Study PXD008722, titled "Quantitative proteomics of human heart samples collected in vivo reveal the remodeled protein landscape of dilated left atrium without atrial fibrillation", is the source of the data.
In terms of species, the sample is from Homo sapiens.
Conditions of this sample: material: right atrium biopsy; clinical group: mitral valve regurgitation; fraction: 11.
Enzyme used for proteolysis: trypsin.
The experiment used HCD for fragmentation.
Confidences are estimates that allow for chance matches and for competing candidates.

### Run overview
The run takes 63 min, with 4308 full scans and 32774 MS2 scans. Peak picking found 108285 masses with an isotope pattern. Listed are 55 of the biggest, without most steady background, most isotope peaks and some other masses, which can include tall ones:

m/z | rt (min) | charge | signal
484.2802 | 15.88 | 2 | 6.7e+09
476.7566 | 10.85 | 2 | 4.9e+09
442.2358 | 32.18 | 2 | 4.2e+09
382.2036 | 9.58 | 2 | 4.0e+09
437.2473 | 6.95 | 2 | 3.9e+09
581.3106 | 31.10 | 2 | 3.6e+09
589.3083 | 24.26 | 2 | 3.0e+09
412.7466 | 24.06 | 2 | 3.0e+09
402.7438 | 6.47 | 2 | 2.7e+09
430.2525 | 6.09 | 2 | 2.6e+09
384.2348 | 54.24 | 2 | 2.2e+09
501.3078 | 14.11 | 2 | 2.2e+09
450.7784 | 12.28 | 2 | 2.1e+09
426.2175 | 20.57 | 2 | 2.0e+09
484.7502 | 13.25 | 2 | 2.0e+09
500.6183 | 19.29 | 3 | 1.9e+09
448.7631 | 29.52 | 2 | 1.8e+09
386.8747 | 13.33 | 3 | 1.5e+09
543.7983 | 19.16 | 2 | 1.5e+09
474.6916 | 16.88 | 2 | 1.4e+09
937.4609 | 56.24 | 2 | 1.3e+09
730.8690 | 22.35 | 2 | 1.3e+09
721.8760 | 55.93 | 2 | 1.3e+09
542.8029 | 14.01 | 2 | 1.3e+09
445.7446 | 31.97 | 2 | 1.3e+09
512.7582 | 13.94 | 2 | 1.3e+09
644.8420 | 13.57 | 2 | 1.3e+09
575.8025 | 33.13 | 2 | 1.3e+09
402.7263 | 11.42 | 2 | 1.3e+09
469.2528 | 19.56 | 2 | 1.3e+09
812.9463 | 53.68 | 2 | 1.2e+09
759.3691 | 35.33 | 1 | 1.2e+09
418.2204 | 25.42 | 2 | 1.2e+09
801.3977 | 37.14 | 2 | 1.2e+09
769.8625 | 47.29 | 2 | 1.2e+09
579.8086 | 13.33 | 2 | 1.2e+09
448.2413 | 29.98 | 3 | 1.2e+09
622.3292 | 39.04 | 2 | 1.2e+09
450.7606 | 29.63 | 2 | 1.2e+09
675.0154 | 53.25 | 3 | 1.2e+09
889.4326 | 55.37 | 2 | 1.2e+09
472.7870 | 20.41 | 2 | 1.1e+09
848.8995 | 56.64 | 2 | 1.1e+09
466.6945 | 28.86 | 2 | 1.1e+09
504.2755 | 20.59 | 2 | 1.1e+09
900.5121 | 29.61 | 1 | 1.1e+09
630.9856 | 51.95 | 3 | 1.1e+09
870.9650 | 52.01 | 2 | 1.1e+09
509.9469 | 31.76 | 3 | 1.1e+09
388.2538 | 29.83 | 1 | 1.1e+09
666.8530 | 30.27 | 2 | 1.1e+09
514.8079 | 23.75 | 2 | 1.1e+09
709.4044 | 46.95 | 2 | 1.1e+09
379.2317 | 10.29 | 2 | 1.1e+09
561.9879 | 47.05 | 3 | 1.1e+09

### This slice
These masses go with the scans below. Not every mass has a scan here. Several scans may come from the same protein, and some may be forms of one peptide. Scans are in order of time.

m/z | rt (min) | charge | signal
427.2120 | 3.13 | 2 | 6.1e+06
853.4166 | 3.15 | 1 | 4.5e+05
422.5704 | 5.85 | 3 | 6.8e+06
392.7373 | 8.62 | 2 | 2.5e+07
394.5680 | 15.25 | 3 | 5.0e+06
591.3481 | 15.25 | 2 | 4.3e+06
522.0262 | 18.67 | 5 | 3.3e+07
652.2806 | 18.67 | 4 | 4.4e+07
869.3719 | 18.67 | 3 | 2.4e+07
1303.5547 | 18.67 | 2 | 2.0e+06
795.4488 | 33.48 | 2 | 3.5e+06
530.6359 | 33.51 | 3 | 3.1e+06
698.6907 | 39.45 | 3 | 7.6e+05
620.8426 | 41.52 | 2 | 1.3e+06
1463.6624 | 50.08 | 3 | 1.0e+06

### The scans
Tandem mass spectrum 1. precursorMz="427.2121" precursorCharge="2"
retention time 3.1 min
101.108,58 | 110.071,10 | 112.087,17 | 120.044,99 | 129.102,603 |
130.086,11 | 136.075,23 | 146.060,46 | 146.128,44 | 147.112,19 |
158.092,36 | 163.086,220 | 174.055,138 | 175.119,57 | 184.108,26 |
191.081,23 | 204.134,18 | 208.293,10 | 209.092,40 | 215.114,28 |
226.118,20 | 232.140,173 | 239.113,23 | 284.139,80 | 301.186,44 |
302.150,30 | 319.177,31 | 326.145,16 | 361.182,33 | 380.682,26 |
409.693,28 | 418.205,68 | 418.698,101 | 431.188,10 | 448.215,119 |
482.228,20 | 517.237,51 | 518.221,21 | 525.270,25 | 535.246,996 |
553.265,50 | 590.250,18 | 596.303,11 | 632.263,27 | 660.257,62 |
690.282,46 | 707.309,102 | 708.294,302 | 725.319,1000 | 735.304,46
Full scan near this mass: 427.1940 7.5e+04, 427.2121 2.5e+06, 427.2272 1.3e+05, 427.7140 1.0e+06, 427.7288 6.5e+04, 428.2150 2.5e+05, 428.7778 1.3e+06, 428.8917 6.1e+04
Shortlist:
1. KW[Trp->Kynurenin]SSEGR (0.90)
Source protein: Inactive ADP-ribosyltransferase ARH2 (ADPRHL1, Q8NDY3)
Fragment ions: 725.319 y_6; 535.246 y_5; 708.294 y_6-NH3; 232.140 y_2; 448.215 y_4; 707.309 y_6-H2O; 418.698 precursor-NH3 2+; 418.205 precursor-H2O 2+; 101.108 a_1; 175.119 y_1; 517.237 y_5-H2O; 158.092 y_1-NH3; 361.182 y_3; 319.177 b_2; 302.150 b_2-NH3; 215.114 y_2-NH3; 518.221 y_5-NH3; 112.087 R-NH3 immonium; 431.188 y_4-NH3

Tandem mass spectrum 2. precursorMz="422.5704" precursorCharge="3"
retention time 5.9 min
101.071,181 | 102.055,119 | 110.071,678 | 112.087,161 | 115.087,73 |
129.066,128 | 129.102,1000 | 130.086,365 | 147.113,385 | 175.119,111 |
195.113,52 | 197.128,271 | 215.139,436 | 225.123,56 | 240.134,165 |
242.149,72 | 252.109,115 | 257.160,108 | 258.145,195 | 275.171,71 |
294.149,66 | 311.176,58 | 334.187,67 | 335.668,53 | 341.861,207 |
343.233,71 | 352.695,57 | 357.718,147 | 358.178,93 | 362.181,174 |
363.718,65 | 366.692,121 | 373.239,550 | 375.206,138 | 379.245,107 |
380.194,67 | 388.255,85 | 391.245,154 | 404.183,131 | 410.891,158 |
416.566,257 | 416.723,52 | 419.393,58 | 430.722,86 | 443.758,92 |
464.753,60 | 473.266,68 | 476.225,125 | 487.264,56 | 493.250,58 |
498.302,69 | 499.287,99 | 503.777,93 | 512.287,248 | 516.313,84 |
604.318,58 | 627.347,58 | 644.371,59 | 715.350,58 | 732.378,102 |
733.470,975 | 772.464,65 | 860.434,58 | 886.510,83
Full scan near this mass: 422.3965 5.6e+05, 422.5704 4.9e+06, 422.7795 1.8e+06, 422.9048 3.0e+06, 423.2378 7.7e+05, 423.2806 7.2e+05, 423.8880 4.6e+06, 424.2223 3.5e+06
Shortlist:
1. EIHNKQQLQK (0.99)
Source protein: Intersectin-1 (ITSN1, Q15811)
Fragment ions: 129.102 y_1-H2O; 110.071 H immonium; 215.139 a_2; 147.113 y_1; 130.086 y_1-NH3; 416.566 precursor-H2O 3+; 512.287 y_8 2+; 341.861 y_8 3+; 258.145 y_2-NH3; 101.071 Q immonium; 362.181 b_3-H2O; 476.225 b_4-H2O; 366.692 b_6-H2O 2+; 102.055 a_1; 252.109 int. HN; 257.160 y_2-H2O; 732.378 b_6-H2O; 499.287 y_4-NH3; 503.777 y_8-NH3 2+; 443.758 y_7 2+; 430.722 b_7-H2O 2+; 388.255 y_3; 516.313 y_4; 886.510 y_7; 242.149 int. QL; 275.171 y_2; 498.302 y_4-H2O; 380.194 b_3; 772.464 y_6; 644.371 y_5; 860.434 b_7-H2O; 604.318 b_5-H2O; 627.347 y_5-NH3; 487.264 b_8-H2O 2+; 225.123 b_2-H2O

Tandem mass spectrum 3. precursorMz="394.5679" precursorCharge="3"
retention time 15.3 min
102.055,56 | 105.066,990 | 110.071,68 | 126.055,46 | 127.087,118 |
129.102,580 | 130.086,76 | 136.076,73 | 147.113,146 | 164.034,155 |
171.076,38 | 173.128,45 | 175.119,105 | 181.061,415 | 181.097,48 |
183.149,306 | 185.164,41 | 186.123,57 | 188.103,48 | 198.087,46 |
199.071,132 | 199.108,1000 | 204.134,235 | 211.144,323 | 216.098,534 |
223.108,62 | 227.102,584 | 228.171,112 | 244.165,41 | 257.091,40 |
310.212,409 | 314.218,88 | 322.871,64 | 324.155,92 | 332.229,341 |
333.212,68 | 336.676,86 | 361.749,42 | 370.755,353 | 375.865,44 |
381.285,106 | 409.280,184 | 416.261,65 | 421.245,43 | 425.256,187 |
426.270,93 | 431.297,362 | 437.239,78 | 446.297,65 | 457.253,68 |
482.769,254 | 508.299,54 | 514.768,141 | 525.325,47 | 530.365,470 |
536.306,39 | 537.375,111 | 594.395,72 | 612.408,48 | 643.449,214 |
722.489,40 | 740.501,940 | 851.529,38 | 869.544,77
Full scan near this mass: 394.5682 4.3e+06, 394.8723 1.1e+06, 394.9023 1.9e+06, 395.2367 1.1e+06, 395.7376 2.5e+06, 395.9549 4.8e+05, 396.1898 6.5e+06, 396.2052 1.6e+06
Shortlist:
1. SQPEPLVVKGK (0.99)
Source protein: Methanethiol oxidase (SELENBP1, Q13228)
Fragment ions: 740.501 y_7; 129.102 y_1-H2O; 216.098 b_2; 530.365 y_5; 310.212 int. PLV; 431.297 y_4; 370.755 y_7 2+; 332.229 y_3; 204.134 y_2; 643.449 y_6; 409.280 int. PLVV; 147.113 y_1; 199.071 b_2-NH3; 537.375 int. PLVVK; 426.270 y_8-H2O 2+; 324.155 int. PEP; 314.218 y_3-H2O; 437.239 int. PEPL; 869.544 y_8; 130.086 y_1-NH3; 594.395 int. PLVVKG; 322.871 y_9 3+; 186.123 y_2-H2O; 102.055 E immonium; 188.103 a_2; 198.087 b_2-H2O; 536.306 int. PEPLV; 851.529 y_8-H2O

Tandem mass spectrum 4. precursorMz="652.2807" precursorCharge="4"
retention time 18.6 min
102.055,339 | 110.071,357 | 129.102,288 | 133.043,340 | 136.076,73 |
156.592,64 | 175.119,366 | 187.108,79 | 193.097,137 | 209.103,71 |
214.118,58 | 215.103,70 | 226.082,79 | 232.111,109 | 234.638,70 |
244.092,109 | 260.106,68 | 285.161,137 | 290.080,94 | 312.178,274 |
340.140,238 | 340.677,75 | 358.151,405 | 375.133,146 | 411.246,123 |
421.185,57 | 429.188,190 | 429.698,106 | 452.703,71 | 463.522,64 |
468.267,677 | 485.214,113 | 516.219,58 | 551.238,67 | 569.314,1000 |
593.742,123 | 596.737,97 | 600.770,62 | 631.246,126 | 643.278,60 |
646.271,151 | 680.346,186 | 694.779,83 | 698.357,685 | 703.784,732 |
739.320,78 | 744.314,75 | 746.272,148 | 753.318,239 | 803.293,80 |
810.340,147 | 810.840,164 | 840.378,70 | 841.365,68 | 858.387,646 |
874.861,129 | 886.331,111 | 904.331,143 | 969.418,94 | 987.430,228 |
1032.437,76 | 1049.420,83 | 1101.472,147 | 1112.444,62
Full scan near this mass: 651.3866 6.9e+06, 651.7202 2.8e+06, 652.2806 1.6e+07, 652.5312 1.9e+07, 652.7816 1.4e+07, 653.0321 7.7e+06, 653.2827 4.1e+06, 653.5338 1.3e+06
Shortlist:
1. GYHASDDGTKC[Carbamidomethyl]VDVNEC[Carbamidomethyl]ETGVHR (0.99)
Source protein: Fibulin-2 (FBLN2, P98095)
Fragment ions: 569.314 y_5; 703.784 b_13 2+; 698.357 y_6; 468.267 y_4; 858.387 y_7; 358.151 b_3; 175.119 y_1; 110.071 H immonium; 133.043 C(cam) immonium; 102.055 E immonium; 312.178 y_2; 753.318 b_14 2+; 340.140 b_3-H2O; 987.430 y_8; 429.188 b_4; 680.346 y_6-H2O; 810.840 b_15 2+ M+1; 646.271 b_12 2+; 746.272 b_7; 810.340 b_15 2+; 1101.472 y_9; 375.133 int. C[Carbamidomethyl]VD; 193.097 a_2; 285.161 y_5 2+; 874.861 b_16 2+; 631.246 b_6; 411.246 y_3; 485.214 y_8-H2O 2+; 886.331 b_9-H2O; 232.111 int. C[Carbamidomethyl]V-CO; 244.092 int. NE; 429.698 y_7 2+; 596.737 b_11 2+; 290.080 int. EC[Carbamidomethyl]; 969.418 y_8-H2O; 694.779 b_13-H2O 2+; 803.293 b_8; 187.108 int. VD-CO; 226.082 int. NE-H2O; 1032.437 b_10; 340.677 y_6-H2O 2+; 744.314 b_14-H2O 2+; 136.076 Y immonium; 209.103 int. HA; 215.103 int. VD; 840.378 y_7-H2O; 234.638 y_4 2+; 841.365 y_7-NH3; 260.106 int. C[Carbamidomethyl]V; 551.238 y_9 2+; 156.592 y_2 2+; 600.770 y_10 2+; 516.219 b_5; 214.118 int. VN; 421.185 y_7-NH3 2+

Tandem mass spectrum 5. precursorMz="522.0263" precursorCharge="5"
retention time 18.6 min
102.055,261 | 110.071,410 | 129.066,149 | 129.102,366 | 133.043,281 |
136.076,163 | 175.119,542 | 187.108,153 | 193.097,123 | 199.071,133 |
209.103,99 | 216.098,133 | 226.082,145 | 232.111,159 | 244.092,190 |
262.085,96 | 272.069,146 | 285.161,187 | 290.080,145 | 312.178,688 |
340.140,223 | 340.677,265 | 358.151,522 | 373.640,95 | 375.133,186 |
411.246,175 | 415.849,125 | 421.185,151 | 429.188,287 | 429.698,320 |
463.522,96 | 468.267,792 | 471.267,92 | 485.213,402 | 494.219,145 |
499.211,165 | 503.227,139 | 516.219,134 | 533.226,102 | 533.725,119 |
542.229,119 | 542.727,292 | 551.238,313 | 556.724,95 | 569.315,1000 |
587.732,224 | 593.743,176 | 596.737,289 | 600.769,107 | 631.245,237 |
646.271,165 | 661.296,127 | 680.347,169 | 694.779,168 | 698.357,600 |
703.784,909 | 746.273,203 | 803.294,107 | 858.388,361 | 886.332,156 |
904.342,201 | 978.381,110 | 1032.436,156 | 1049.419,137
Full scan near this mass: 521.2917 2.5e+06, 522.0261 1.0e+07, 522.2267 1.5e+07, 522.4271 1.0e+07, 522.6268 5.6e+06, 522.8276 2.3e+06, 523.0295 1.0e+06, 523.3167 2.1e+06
Same neutral mass as scan 4, in a different charge state and at about the same time. Recurring here: scan 4's y_4, y_5, y_5 2+, y_6, y_7, y_7 2+, y_9 2+ and y_10 2+.
Shortlist:
1. GYHASDDGTKC[Carbamidomethyl]VDVNEC[Carbamidomethyl]ETGVHR (0.99)
Source protein: Fibulin-2 (FBLN2, P98095)
Fragment ions: 569.315 y_5; 703.784 b_13 2+; 468.267 y_4; 312.178 y_2; 698.357 y_6; 175.119 y_1; 358.151 b_3; 110.071 H immonium; 485.213 y_8-H2O 2+; 858.388 y_7; 429.698 y_7 2+; 551.238 y_9 2+; 542.727 y_9-NH3 2+; 596.737 b_11 2+; 429.188 b_4; 133.043 C(cam) immonium; 340.677 y_6-H2O 2+; 102.055 E immonium; 631.245 b_6; 587.732 b_11-H2O 2+; 340.140 b_3-H2O; 746.273 b_7; 904.342 b_9; 244.092 int. NE; 285.161 y_5 2+; 375.133 int. C[Carbamidomethyl]VD; 411.246 y_3; 680.347 y_6-H2O; 694.779 b_13-H2O 2+; 646.271 b_12 2+; 136.076 Y immonium; 886.332 b_9-H2O; 1032.436 b_10; 421.185 y_7-NH3 2+; 272.069 int. EC[Carbamidomethyl]-H2O; 494.219 y_8 2+; 290.080 int. EC[Carbamidomethyl]; 226.082 int. NE-H2O; 503.227 int. KC[Carbamidomethyl]VD; 516.219 b_5; 216.098 int. NE-CO; 193.097 a_2; 803.294 b_8; 600.769 y_10 2+; 209.103 int. HA; 262.085 int. EC[Carbamidomethyl]-CO; 373.640 b_7 2+

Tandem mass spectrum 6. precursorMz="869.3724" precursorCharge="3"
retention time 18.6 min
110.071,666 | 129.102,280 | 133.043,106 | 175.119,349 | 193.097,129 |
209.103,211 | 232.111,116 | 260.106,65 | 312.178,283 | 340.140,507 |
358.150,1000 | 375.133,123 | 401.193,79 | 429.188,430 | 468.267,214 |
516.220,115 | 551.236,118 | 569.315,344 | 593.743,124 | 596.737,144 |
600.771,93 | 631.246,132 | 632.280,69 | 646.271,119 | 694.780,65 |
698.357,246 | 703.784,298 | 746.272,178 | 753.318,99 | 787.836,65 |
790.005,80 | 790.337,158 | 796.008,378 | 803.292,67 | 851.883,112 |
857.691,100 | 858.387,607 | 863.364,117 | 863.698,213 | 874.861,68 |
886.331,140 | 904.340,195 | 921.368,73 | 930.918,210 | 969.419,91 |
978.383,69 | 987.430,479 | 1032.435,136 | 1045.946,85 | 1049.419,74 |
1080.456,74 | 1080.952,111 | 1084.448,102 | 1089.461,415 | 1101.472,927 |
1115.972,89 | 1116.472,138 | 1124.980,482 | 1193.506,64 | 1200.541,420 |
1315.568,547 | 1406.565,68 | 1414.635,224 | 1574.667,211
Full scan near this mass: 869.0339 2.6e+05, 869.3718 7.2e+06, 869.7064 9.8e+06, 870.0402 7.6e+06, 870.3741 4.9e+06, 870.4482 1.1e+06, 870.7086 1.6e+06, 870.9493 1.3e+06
Same neutral mass as scan 5, at another charge and at about the same time. Recurring here: scan 5's y_1, y_2, y_4, y_5, y_6, y_7, y_9 2+ and y_10 2+.
Shortlist:
1. GYHASDDGTKC[Carbamidomethyl]VDVNEC[Carbamidomethyl]ETGVHR (0.99)
Source protein: Fibulin-2 (FBLN2, P98095)
Fragment ions: 358.150 b_3; 1101.472 y_9; 110.071 H immonium; 858.387 y_7; 1315.568 y_11; 340.140 b_3-H2O; 1124.980 y_20 2+; 987.430 y_8; 429.188 b_4; 1200.541 y_10; 1089.461 y_19 2+; 796.008 y_21 3+; 175.119 y_1; 569.315 y_5; 703.784 b_13 2+; 312.178 y_2; 698.357 y_6; 1414.635 y_12; 468.267 y_4; 863.698 precursor-NH3 3+; 1574.667 y_13; 209.103 int. HA; 930.918 y_16 2+; 904.340 b_9; 746.272 b_7; 596.737 b_11 2+; 886.331 b_9-H2O; 1116.472 y_20-NH3 2+; 1032.435 b_10; 631.246 b_6; 193.097 a_2; 375.133 int. C[Carbamidomethyl]VD; 646.271 b_12 2+; 551.236 y_9 2+; 863.364 precursor-H2O 3+; 232.111 int. C[Carbamidomethyl]V-CO; 516.220 b_5; 851.883 y_14 2+; 1080.952 y_19-NH3 2+; 133.043 C(cam) immonium; 1084.448 y_9-NH3; 753.318 b_14 2+; 600.771 y_10 2+; 969.419 y_8-H2O; 1115.972 y_20-H2O 2+; 1045.946 y_18 2+; 401.193 a_4; 1080.456 y_19-H2O 2+; 874.861 b_16 2+; 1406.565 b_13; 803.292 b_8; 260.106 int. C[Carbamidomethyl]V; 787.836 y_13 2+; 694.780 b_13-H2O 2+; 1193.506 y_21 2+

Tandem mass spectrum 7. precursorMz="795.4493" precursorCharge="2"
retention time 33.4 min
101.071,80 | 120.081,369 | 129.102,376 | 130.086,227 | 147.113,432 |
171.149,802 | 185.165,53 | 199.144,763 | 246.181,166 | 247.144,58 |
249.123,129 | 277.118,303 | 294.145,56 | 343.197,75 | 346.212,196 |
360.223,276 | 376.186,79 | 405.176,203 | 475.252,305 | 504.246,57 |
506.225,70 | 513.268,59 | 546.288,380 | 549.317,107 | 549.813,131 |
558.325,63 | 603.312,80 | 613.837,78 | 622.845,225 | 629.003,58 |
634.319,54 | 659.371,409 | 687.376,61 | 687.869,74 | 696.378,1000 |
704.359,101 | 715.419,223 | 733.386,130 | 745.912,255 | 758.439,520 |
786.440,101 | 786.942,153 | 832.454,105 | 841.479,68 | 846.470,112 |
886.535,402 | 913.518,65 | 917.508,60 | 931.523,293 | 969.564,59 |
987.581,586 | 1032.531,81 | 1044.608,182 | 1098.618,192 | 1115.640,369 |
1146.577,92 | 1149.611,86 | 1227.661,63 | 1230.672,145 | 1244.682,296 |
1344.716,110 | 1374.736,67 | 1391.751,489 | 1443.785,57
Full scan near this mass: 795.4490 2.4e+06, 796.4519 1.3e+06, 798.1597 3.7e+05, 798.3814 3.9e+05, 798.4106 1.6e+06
Shortlist:
1. VVFEQTKVIADNVK (0.99)
Source protein: Triosephosphate isomerase (TPI1, P60174)
Fragment ions: 696.378 y_12 2+; 171.149 a_2; 199.144 b_2; 987.581 y_9; 758.439 y_7; 1391.751 y_12; 147.113 y_1; 659.371 y_6; 886.535 y_8; 546.288 y_5; 129.102 y_1-H2O; 1115.640 b_10; 120.081 F immonium; 475.252 b_4; 277.118 int. FE; 1244.682 y_11; 931.523 b_8; 360.223 y_3; 745.912 y_13 2+; 130.086 y_1-NH3; 622.845 y_11 2+; 405.176 int. FEQ; 346.212 b_3; 1098.618 b_10-NH3; 1044.608 b_9; 246.181 y_2; 786.942 precursor-H2O 2+ M+1; 1230.672 b_11; 549.813 b_10-NH3 2+; 249.123 int. FE-CO; 1344.716 b_12; 549.317 b_10-H2O 2+; 832.454 b_7; 786.440 precursor-H2O 2+; 704.359 b_6; 603.312 b_5; 101.071 Q immonium; 376.186 int. VFE; 613.837 y_11-H2O 2+; 343.197 y_3-NH3; 687.869 y_12-NH3 2+; 506.225 int. FEQT; 1374.736 y_12-NH3; 913.518 b_8-H2O; 1227.661 y_11-NH3; 558.325 b_10 2+; 687.376 y_12-H2O 2+; 969.564 y_9-H2O; 247.144 int. VF; 1443.785 b_13; 504.246 int. VFEQ

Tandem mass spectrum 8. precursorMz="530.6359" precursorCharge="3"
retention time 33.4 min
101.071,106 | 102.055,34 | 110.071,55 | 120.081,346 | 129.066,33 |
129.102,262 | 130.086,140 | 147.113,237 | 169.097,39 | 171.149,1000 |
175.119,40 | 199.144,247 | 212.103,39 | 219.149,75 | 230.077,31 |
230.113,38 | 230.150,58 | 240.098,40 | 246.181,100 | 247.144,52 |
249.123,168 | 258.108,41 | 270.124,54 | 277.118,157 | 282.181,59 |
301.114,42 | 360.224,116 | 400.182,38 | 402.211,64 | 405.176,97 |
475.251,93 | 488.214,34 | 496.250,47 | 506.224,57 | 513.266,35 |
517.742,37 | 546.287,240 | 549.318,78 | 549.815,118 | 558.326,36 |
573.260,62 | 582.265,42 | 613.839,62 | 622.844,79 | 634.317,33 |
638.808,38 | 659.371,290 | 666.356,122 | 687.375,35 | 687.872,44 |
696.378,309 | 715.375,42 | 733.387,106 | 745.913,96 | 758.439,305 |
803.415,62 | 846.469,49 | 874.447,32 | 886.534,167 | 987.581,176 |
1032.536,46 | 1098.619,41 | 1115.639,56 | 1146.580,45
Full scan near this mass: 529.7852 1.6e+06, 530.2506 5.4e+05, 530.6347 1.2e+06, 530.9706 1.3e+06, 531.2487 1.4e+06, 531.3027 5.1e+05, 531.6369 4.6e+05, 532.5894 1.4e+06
The same neutral mass as scan 7, at another charge and at about the same time. The peaks in common include scan 7's y_5, y_6, y_7, y_8, y_9, y_11 2+, y_12 2+ and y_13 2+.
Shortlist:
1. VVFEQTKVIADNVK (0.99)
Source protein: Triosephosphate isomerase (TPI1, P60174)
Fragment ions: 171.149 a_2; 120.081 F immonium; 696.378 y_12 2+; 758.439 y_7; 659.371 y_6; 129.102 y_1-H2O; 199.144 b_2; 546.287 y_5; 147.113 y_1; 987.581 y_9; 249.123 int. FE-CO; 886.534 y_8; 277.118 int. FE; 130.086 y_1-NH3; 549.815 b_10-NH3 2+; 360.224 y_3; 101.071 Q immonium; 246.181 y_2; 405.176 int. FEQ; 745.913 y_13 2+; 475.251 b_4; 622.844 y_11 2+; 549.318 b_10-H2O 2+; 219.149 int. VF-CO; 613.839 y_11-H2O 2+; 230.150 int. TK; 506.224 int. FEQT; 1115.639 b_10; 247.144 int. VF; 687.872 y_12-NH3 2+; 301.114 int. ADN; 258.108 int. EQ; 1098.619 b_10-NH3; 240.098 int. EQ-H2O; 212.103 int. QT-H2O; 230.113 int. QT; 400.182 int. ADNV; 558.326 b_10 2+; 687.375 y_12-H2O 2+; 102.055 E immonium; 230.077 int. DN
Further peaks fit a co-eluting peptide: EWIEC[Carbamidomethyl]AHGIGYTR (3+, m/z 531.25): 175.119 y_1; 496.250 y_4; 666.356 y_6; 803.415 y_7; 874.447 y_8

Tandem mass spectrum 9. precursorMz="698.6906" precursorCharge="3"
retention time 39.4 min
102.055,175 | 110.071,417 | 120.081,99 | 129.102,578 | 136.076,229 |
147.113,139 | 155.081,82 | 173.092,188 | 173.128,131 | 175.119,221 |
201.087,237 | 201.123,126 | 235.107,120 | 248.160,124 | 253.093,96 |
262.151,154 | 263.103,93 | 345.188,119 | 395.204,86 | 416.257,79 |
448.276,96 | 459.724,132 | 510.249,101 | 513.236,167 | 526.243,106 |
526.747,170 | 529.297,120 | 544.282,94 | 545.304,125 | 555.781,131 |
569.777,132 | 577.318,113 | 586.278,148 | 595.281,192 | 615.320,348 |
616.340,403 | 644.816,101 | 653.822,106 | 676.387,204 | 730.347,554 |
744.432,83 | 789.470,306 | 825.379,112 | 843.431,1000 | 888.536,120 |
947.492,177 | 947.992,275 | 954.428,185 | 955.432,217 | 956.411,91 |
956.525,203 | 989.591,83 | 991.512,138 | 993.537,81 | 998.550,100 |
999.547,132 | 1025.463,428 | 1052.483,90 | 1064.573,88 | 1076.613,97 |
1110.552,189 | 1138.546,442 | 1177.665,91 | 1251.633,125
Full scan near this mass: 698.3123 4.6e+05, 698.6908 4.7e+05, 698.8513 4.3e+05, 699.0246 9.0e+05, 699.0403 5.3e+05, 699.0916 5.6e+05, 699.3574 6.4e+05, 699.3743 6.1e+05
Shortlist:
1. AEAGARPEENLILDAQAT[Dehydrated]SR (0.85)
2. AEAGARPEENLILDAQATS[Dehydrated]R (0.05)
Localization is not certain.
Source protein: Fibulin-2 (FBLN2, P98095)
Fragment ions under the best match: 843.431 y_8; 730.347 y_7; 1138.546 b_11; 1025.463 b_10; 615.320 y_6; 947.992 y_18 2+ M+1; 201.087 b_2; 175.119 y_1; 1110.552 a_11; 173.092 a_2; 947.492 y_18 2+; 102.055 E immonium; 513.236 b_10 2+; 262.151 y_2; 569.777 b_11 2+; 1251.633 b_12; 345.188 y_3; 544.282 y_5

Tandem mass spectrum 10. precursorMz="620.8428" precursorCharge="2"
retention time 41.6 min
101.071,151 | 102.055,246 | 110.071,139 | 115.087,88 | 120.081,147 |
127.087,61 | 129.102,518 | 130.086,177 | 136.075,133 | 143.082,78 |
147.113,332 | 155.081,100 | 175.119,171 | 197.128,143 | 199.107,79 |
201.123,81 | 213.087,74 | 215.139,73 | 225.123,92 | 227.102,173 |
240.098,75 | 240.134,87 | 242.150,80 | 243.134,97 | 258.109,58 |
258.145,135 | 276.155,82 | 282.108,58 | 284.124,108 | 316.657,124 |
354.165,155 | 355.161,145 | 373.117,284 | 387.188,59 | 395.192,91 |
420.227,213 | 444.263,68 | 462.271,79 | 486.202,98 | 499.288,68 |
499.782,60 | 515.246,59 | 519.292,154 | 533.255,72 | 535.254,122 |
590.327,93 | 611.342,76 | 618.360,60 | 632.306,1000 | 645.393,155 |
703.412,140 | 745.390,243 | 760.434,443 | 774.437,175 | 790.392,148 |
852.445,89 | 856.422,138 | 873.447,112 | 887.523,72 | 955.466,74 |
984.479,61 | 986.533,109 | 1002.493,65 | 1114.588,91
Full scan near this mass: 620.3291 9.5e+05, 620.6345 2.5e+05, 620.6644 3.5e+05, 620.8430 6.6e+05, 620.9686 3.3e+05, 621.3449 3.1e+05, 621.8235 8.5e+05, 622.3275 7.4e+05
Shortlist:
1. [Gln->pyro-Glu]-QLELEKQLEK (0.99)
Source protein: Intersectin-1 (ITSN1, Q15811)
Fragment ions: 129.102 y_1-H2O; 147.113 y_1; 102.055 E immonium; 130.086 y_1-NH3; 774.437 y_6; 354.165 b_3; 645.393 y_5; 101.071 Q immonium; 197.128 a_2; 258.145 y_2-H2O; 225.123 b_2; 852.445 b_7; 276.155 y_2; 887.523 y_7; 444.263 y_7 2+; 499.288 y_4-H2O; 499.782 y_8-H2O 2+
Further peaks fit a co-eluting peptide: AAVKGYLGPEQLPDC[Carbamidomethyl]LK (3+, m/z 620.33): 143.082 b_2; 242.150 b_3; 420.227 y_3; 535.254 y_4; 590.327 b_6; 632.306 y_5; 703.412 b_7; 745.390 y_6; 760.434 b_8; 873.447 y_7; 986.533 b_10; 1002.493 y_8; 1114.588 b_11

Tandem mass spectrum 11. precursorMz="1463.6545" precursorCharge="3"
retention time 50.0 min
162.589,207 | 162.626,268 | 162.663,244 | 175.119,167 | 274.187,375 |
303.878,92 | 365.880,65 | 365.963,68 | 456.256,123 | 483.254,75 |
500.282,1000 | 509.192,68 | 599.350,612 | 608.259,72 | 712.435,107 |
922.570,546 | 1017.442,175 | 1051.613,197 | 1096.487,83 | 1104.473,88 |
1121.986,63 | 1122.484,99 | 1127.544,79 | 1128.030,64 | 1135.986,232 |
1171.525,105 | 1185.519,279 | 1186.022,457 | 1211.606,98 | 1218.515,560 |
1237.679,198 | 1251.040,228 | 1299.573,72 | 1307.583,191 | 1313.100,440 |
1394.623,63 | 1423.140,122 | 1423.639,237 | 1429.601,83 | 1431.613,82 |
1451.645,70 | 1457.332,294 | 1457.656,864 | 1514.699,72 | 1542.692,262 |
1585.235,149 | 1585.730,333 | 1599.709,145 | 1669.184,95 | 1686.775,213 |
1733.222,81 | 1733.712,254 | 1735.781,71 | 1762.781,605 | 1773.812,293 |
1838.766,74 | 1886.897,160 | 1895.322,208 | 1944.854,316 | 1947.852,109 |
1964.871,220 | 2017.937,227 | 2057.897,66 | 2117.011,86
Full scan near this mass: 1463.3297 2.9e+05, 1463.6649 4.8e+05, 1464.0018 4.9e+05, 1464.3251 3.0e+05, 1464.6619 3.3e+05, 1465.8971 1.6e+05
Shortlist:
1. VRAEGQSC[Carbamidomethyl]ESNPNLGYPC[Carbamidomethyl]NHVMLSC[Carbamidomethyl]C[Carbamidomethyl]EGEEPLIVPEVR as its M+2 isotope (0.90)
Source protein: Fibulin-2 (FBLN2, P98095)
Fragment ions: 500.282 y_4; 599.350 y_5; 1762.781 b_16; 1218.515 b_11; 922.570 y_8; 1186.022 b_21 2+ M+1; 1313.100 y_22 2+; 274.187 y_2; 1585.730 y_27 2+ M+1; 1773.812 y_15; 1185.519 b_21 2+; 1542.692 b_14; 1423.639 y_24 2+ M+1; 1135.986 b_20 2+; 1251.040 b_22 2+; 2017.937 y_17; 1686.775 y_14; 1237.679 y_11; 1051.613 y_9; 1307.583 b_23 2+; 1017.442 b_9; 175.119 y_1; 1886.897 y_16; 1585.235 y_27 2+; 1599.709 b_15; 456.256 b_4; 1423.140 y_24 2+; 712.435 y_6; 1104.473 b_10; 2117.011 y_18; 1429.601 b_13; 1127.544 y_19 2+; 483.254 y_4-NH3; 1514.699 a_14; 608.259 int. PC[Carbamidomethyl]NHV; 509.192 int. PC[Carbamidomethyl]NH; 2057.897 y_36-NH3 2+; 1394.623 y_23 2+

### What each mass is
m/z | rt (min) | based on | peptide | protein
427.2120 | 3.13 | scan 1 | KW[Trp->Kynurenin]SSEGR | ADPRHL1
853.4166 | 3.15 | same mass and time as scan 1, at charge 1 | KW[Trp->Kynurenin]SSEGR | ADPRHL1
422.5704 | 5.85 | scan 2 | EIHNKQQLQK | ITSN1
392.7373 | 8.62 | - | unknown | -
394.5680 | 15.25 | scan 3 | SQPEPLVVKGK | SELENBP1
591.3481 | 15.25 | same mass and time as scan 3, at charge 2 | SQPEPLVVKGK | SELENBP1
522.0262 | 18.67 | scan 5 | GYHASDDGTKC[Carbamidomethyl]VDVNEC[Carbamidomethyl]ETGVHR | FBLN2
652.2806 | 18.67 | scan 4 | GYHASDDGTKC[Carbamidomethyl]VDVNEC[Carbamidomethyl]ETGVHR | FBLN2
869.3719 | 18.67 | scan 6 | GYHASDDGTKC[Carbamidomethyl]VDVNEC[Carbamidomethyl]ETGVHR | FBLN2
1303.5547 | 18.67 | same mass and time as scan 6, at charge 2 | GYHASDDGTKC[Carbamidomethyl]VDVNEC[Carbamidomethyl]ETGVHR | FBLN2
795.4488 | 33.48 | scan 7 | VVFEQTKVIADNVK | TPI1
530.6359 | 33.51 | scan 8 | VVFEQTKVIADNVK | TPI1
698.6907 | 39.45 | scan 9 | AEAGARPEENLILDAQAT[Dehydrated]SR (site uncertain) | FBLN2
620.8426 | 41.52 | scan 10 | [Gln->pyro-Glu]-QLELEKQLEK | ITSN1
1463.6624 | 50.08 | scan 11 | VRAEGQSC[Carbamidomethyl]ESNPNLGYPC[Carbamidomethyl]NHVMLSC[Carbamidomethyl]C[Carbamidomethyl]EGEEPLIVPEVR as its M+2 isotope | FBLN2

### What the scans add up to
- Scans 2 and 10: 2 peptides of Intersectin-1 (ITSN1, Q15811). These scans cover residues 406-415 and 612-621 of its 1721 residues.
- Scans 4, 5, 6, 9 and 11: 3 peptides of Fibulin-2 (FBLN2, P98095). These scans cover residues 330-349, 528-565 and 846-868 of its 1184 residues.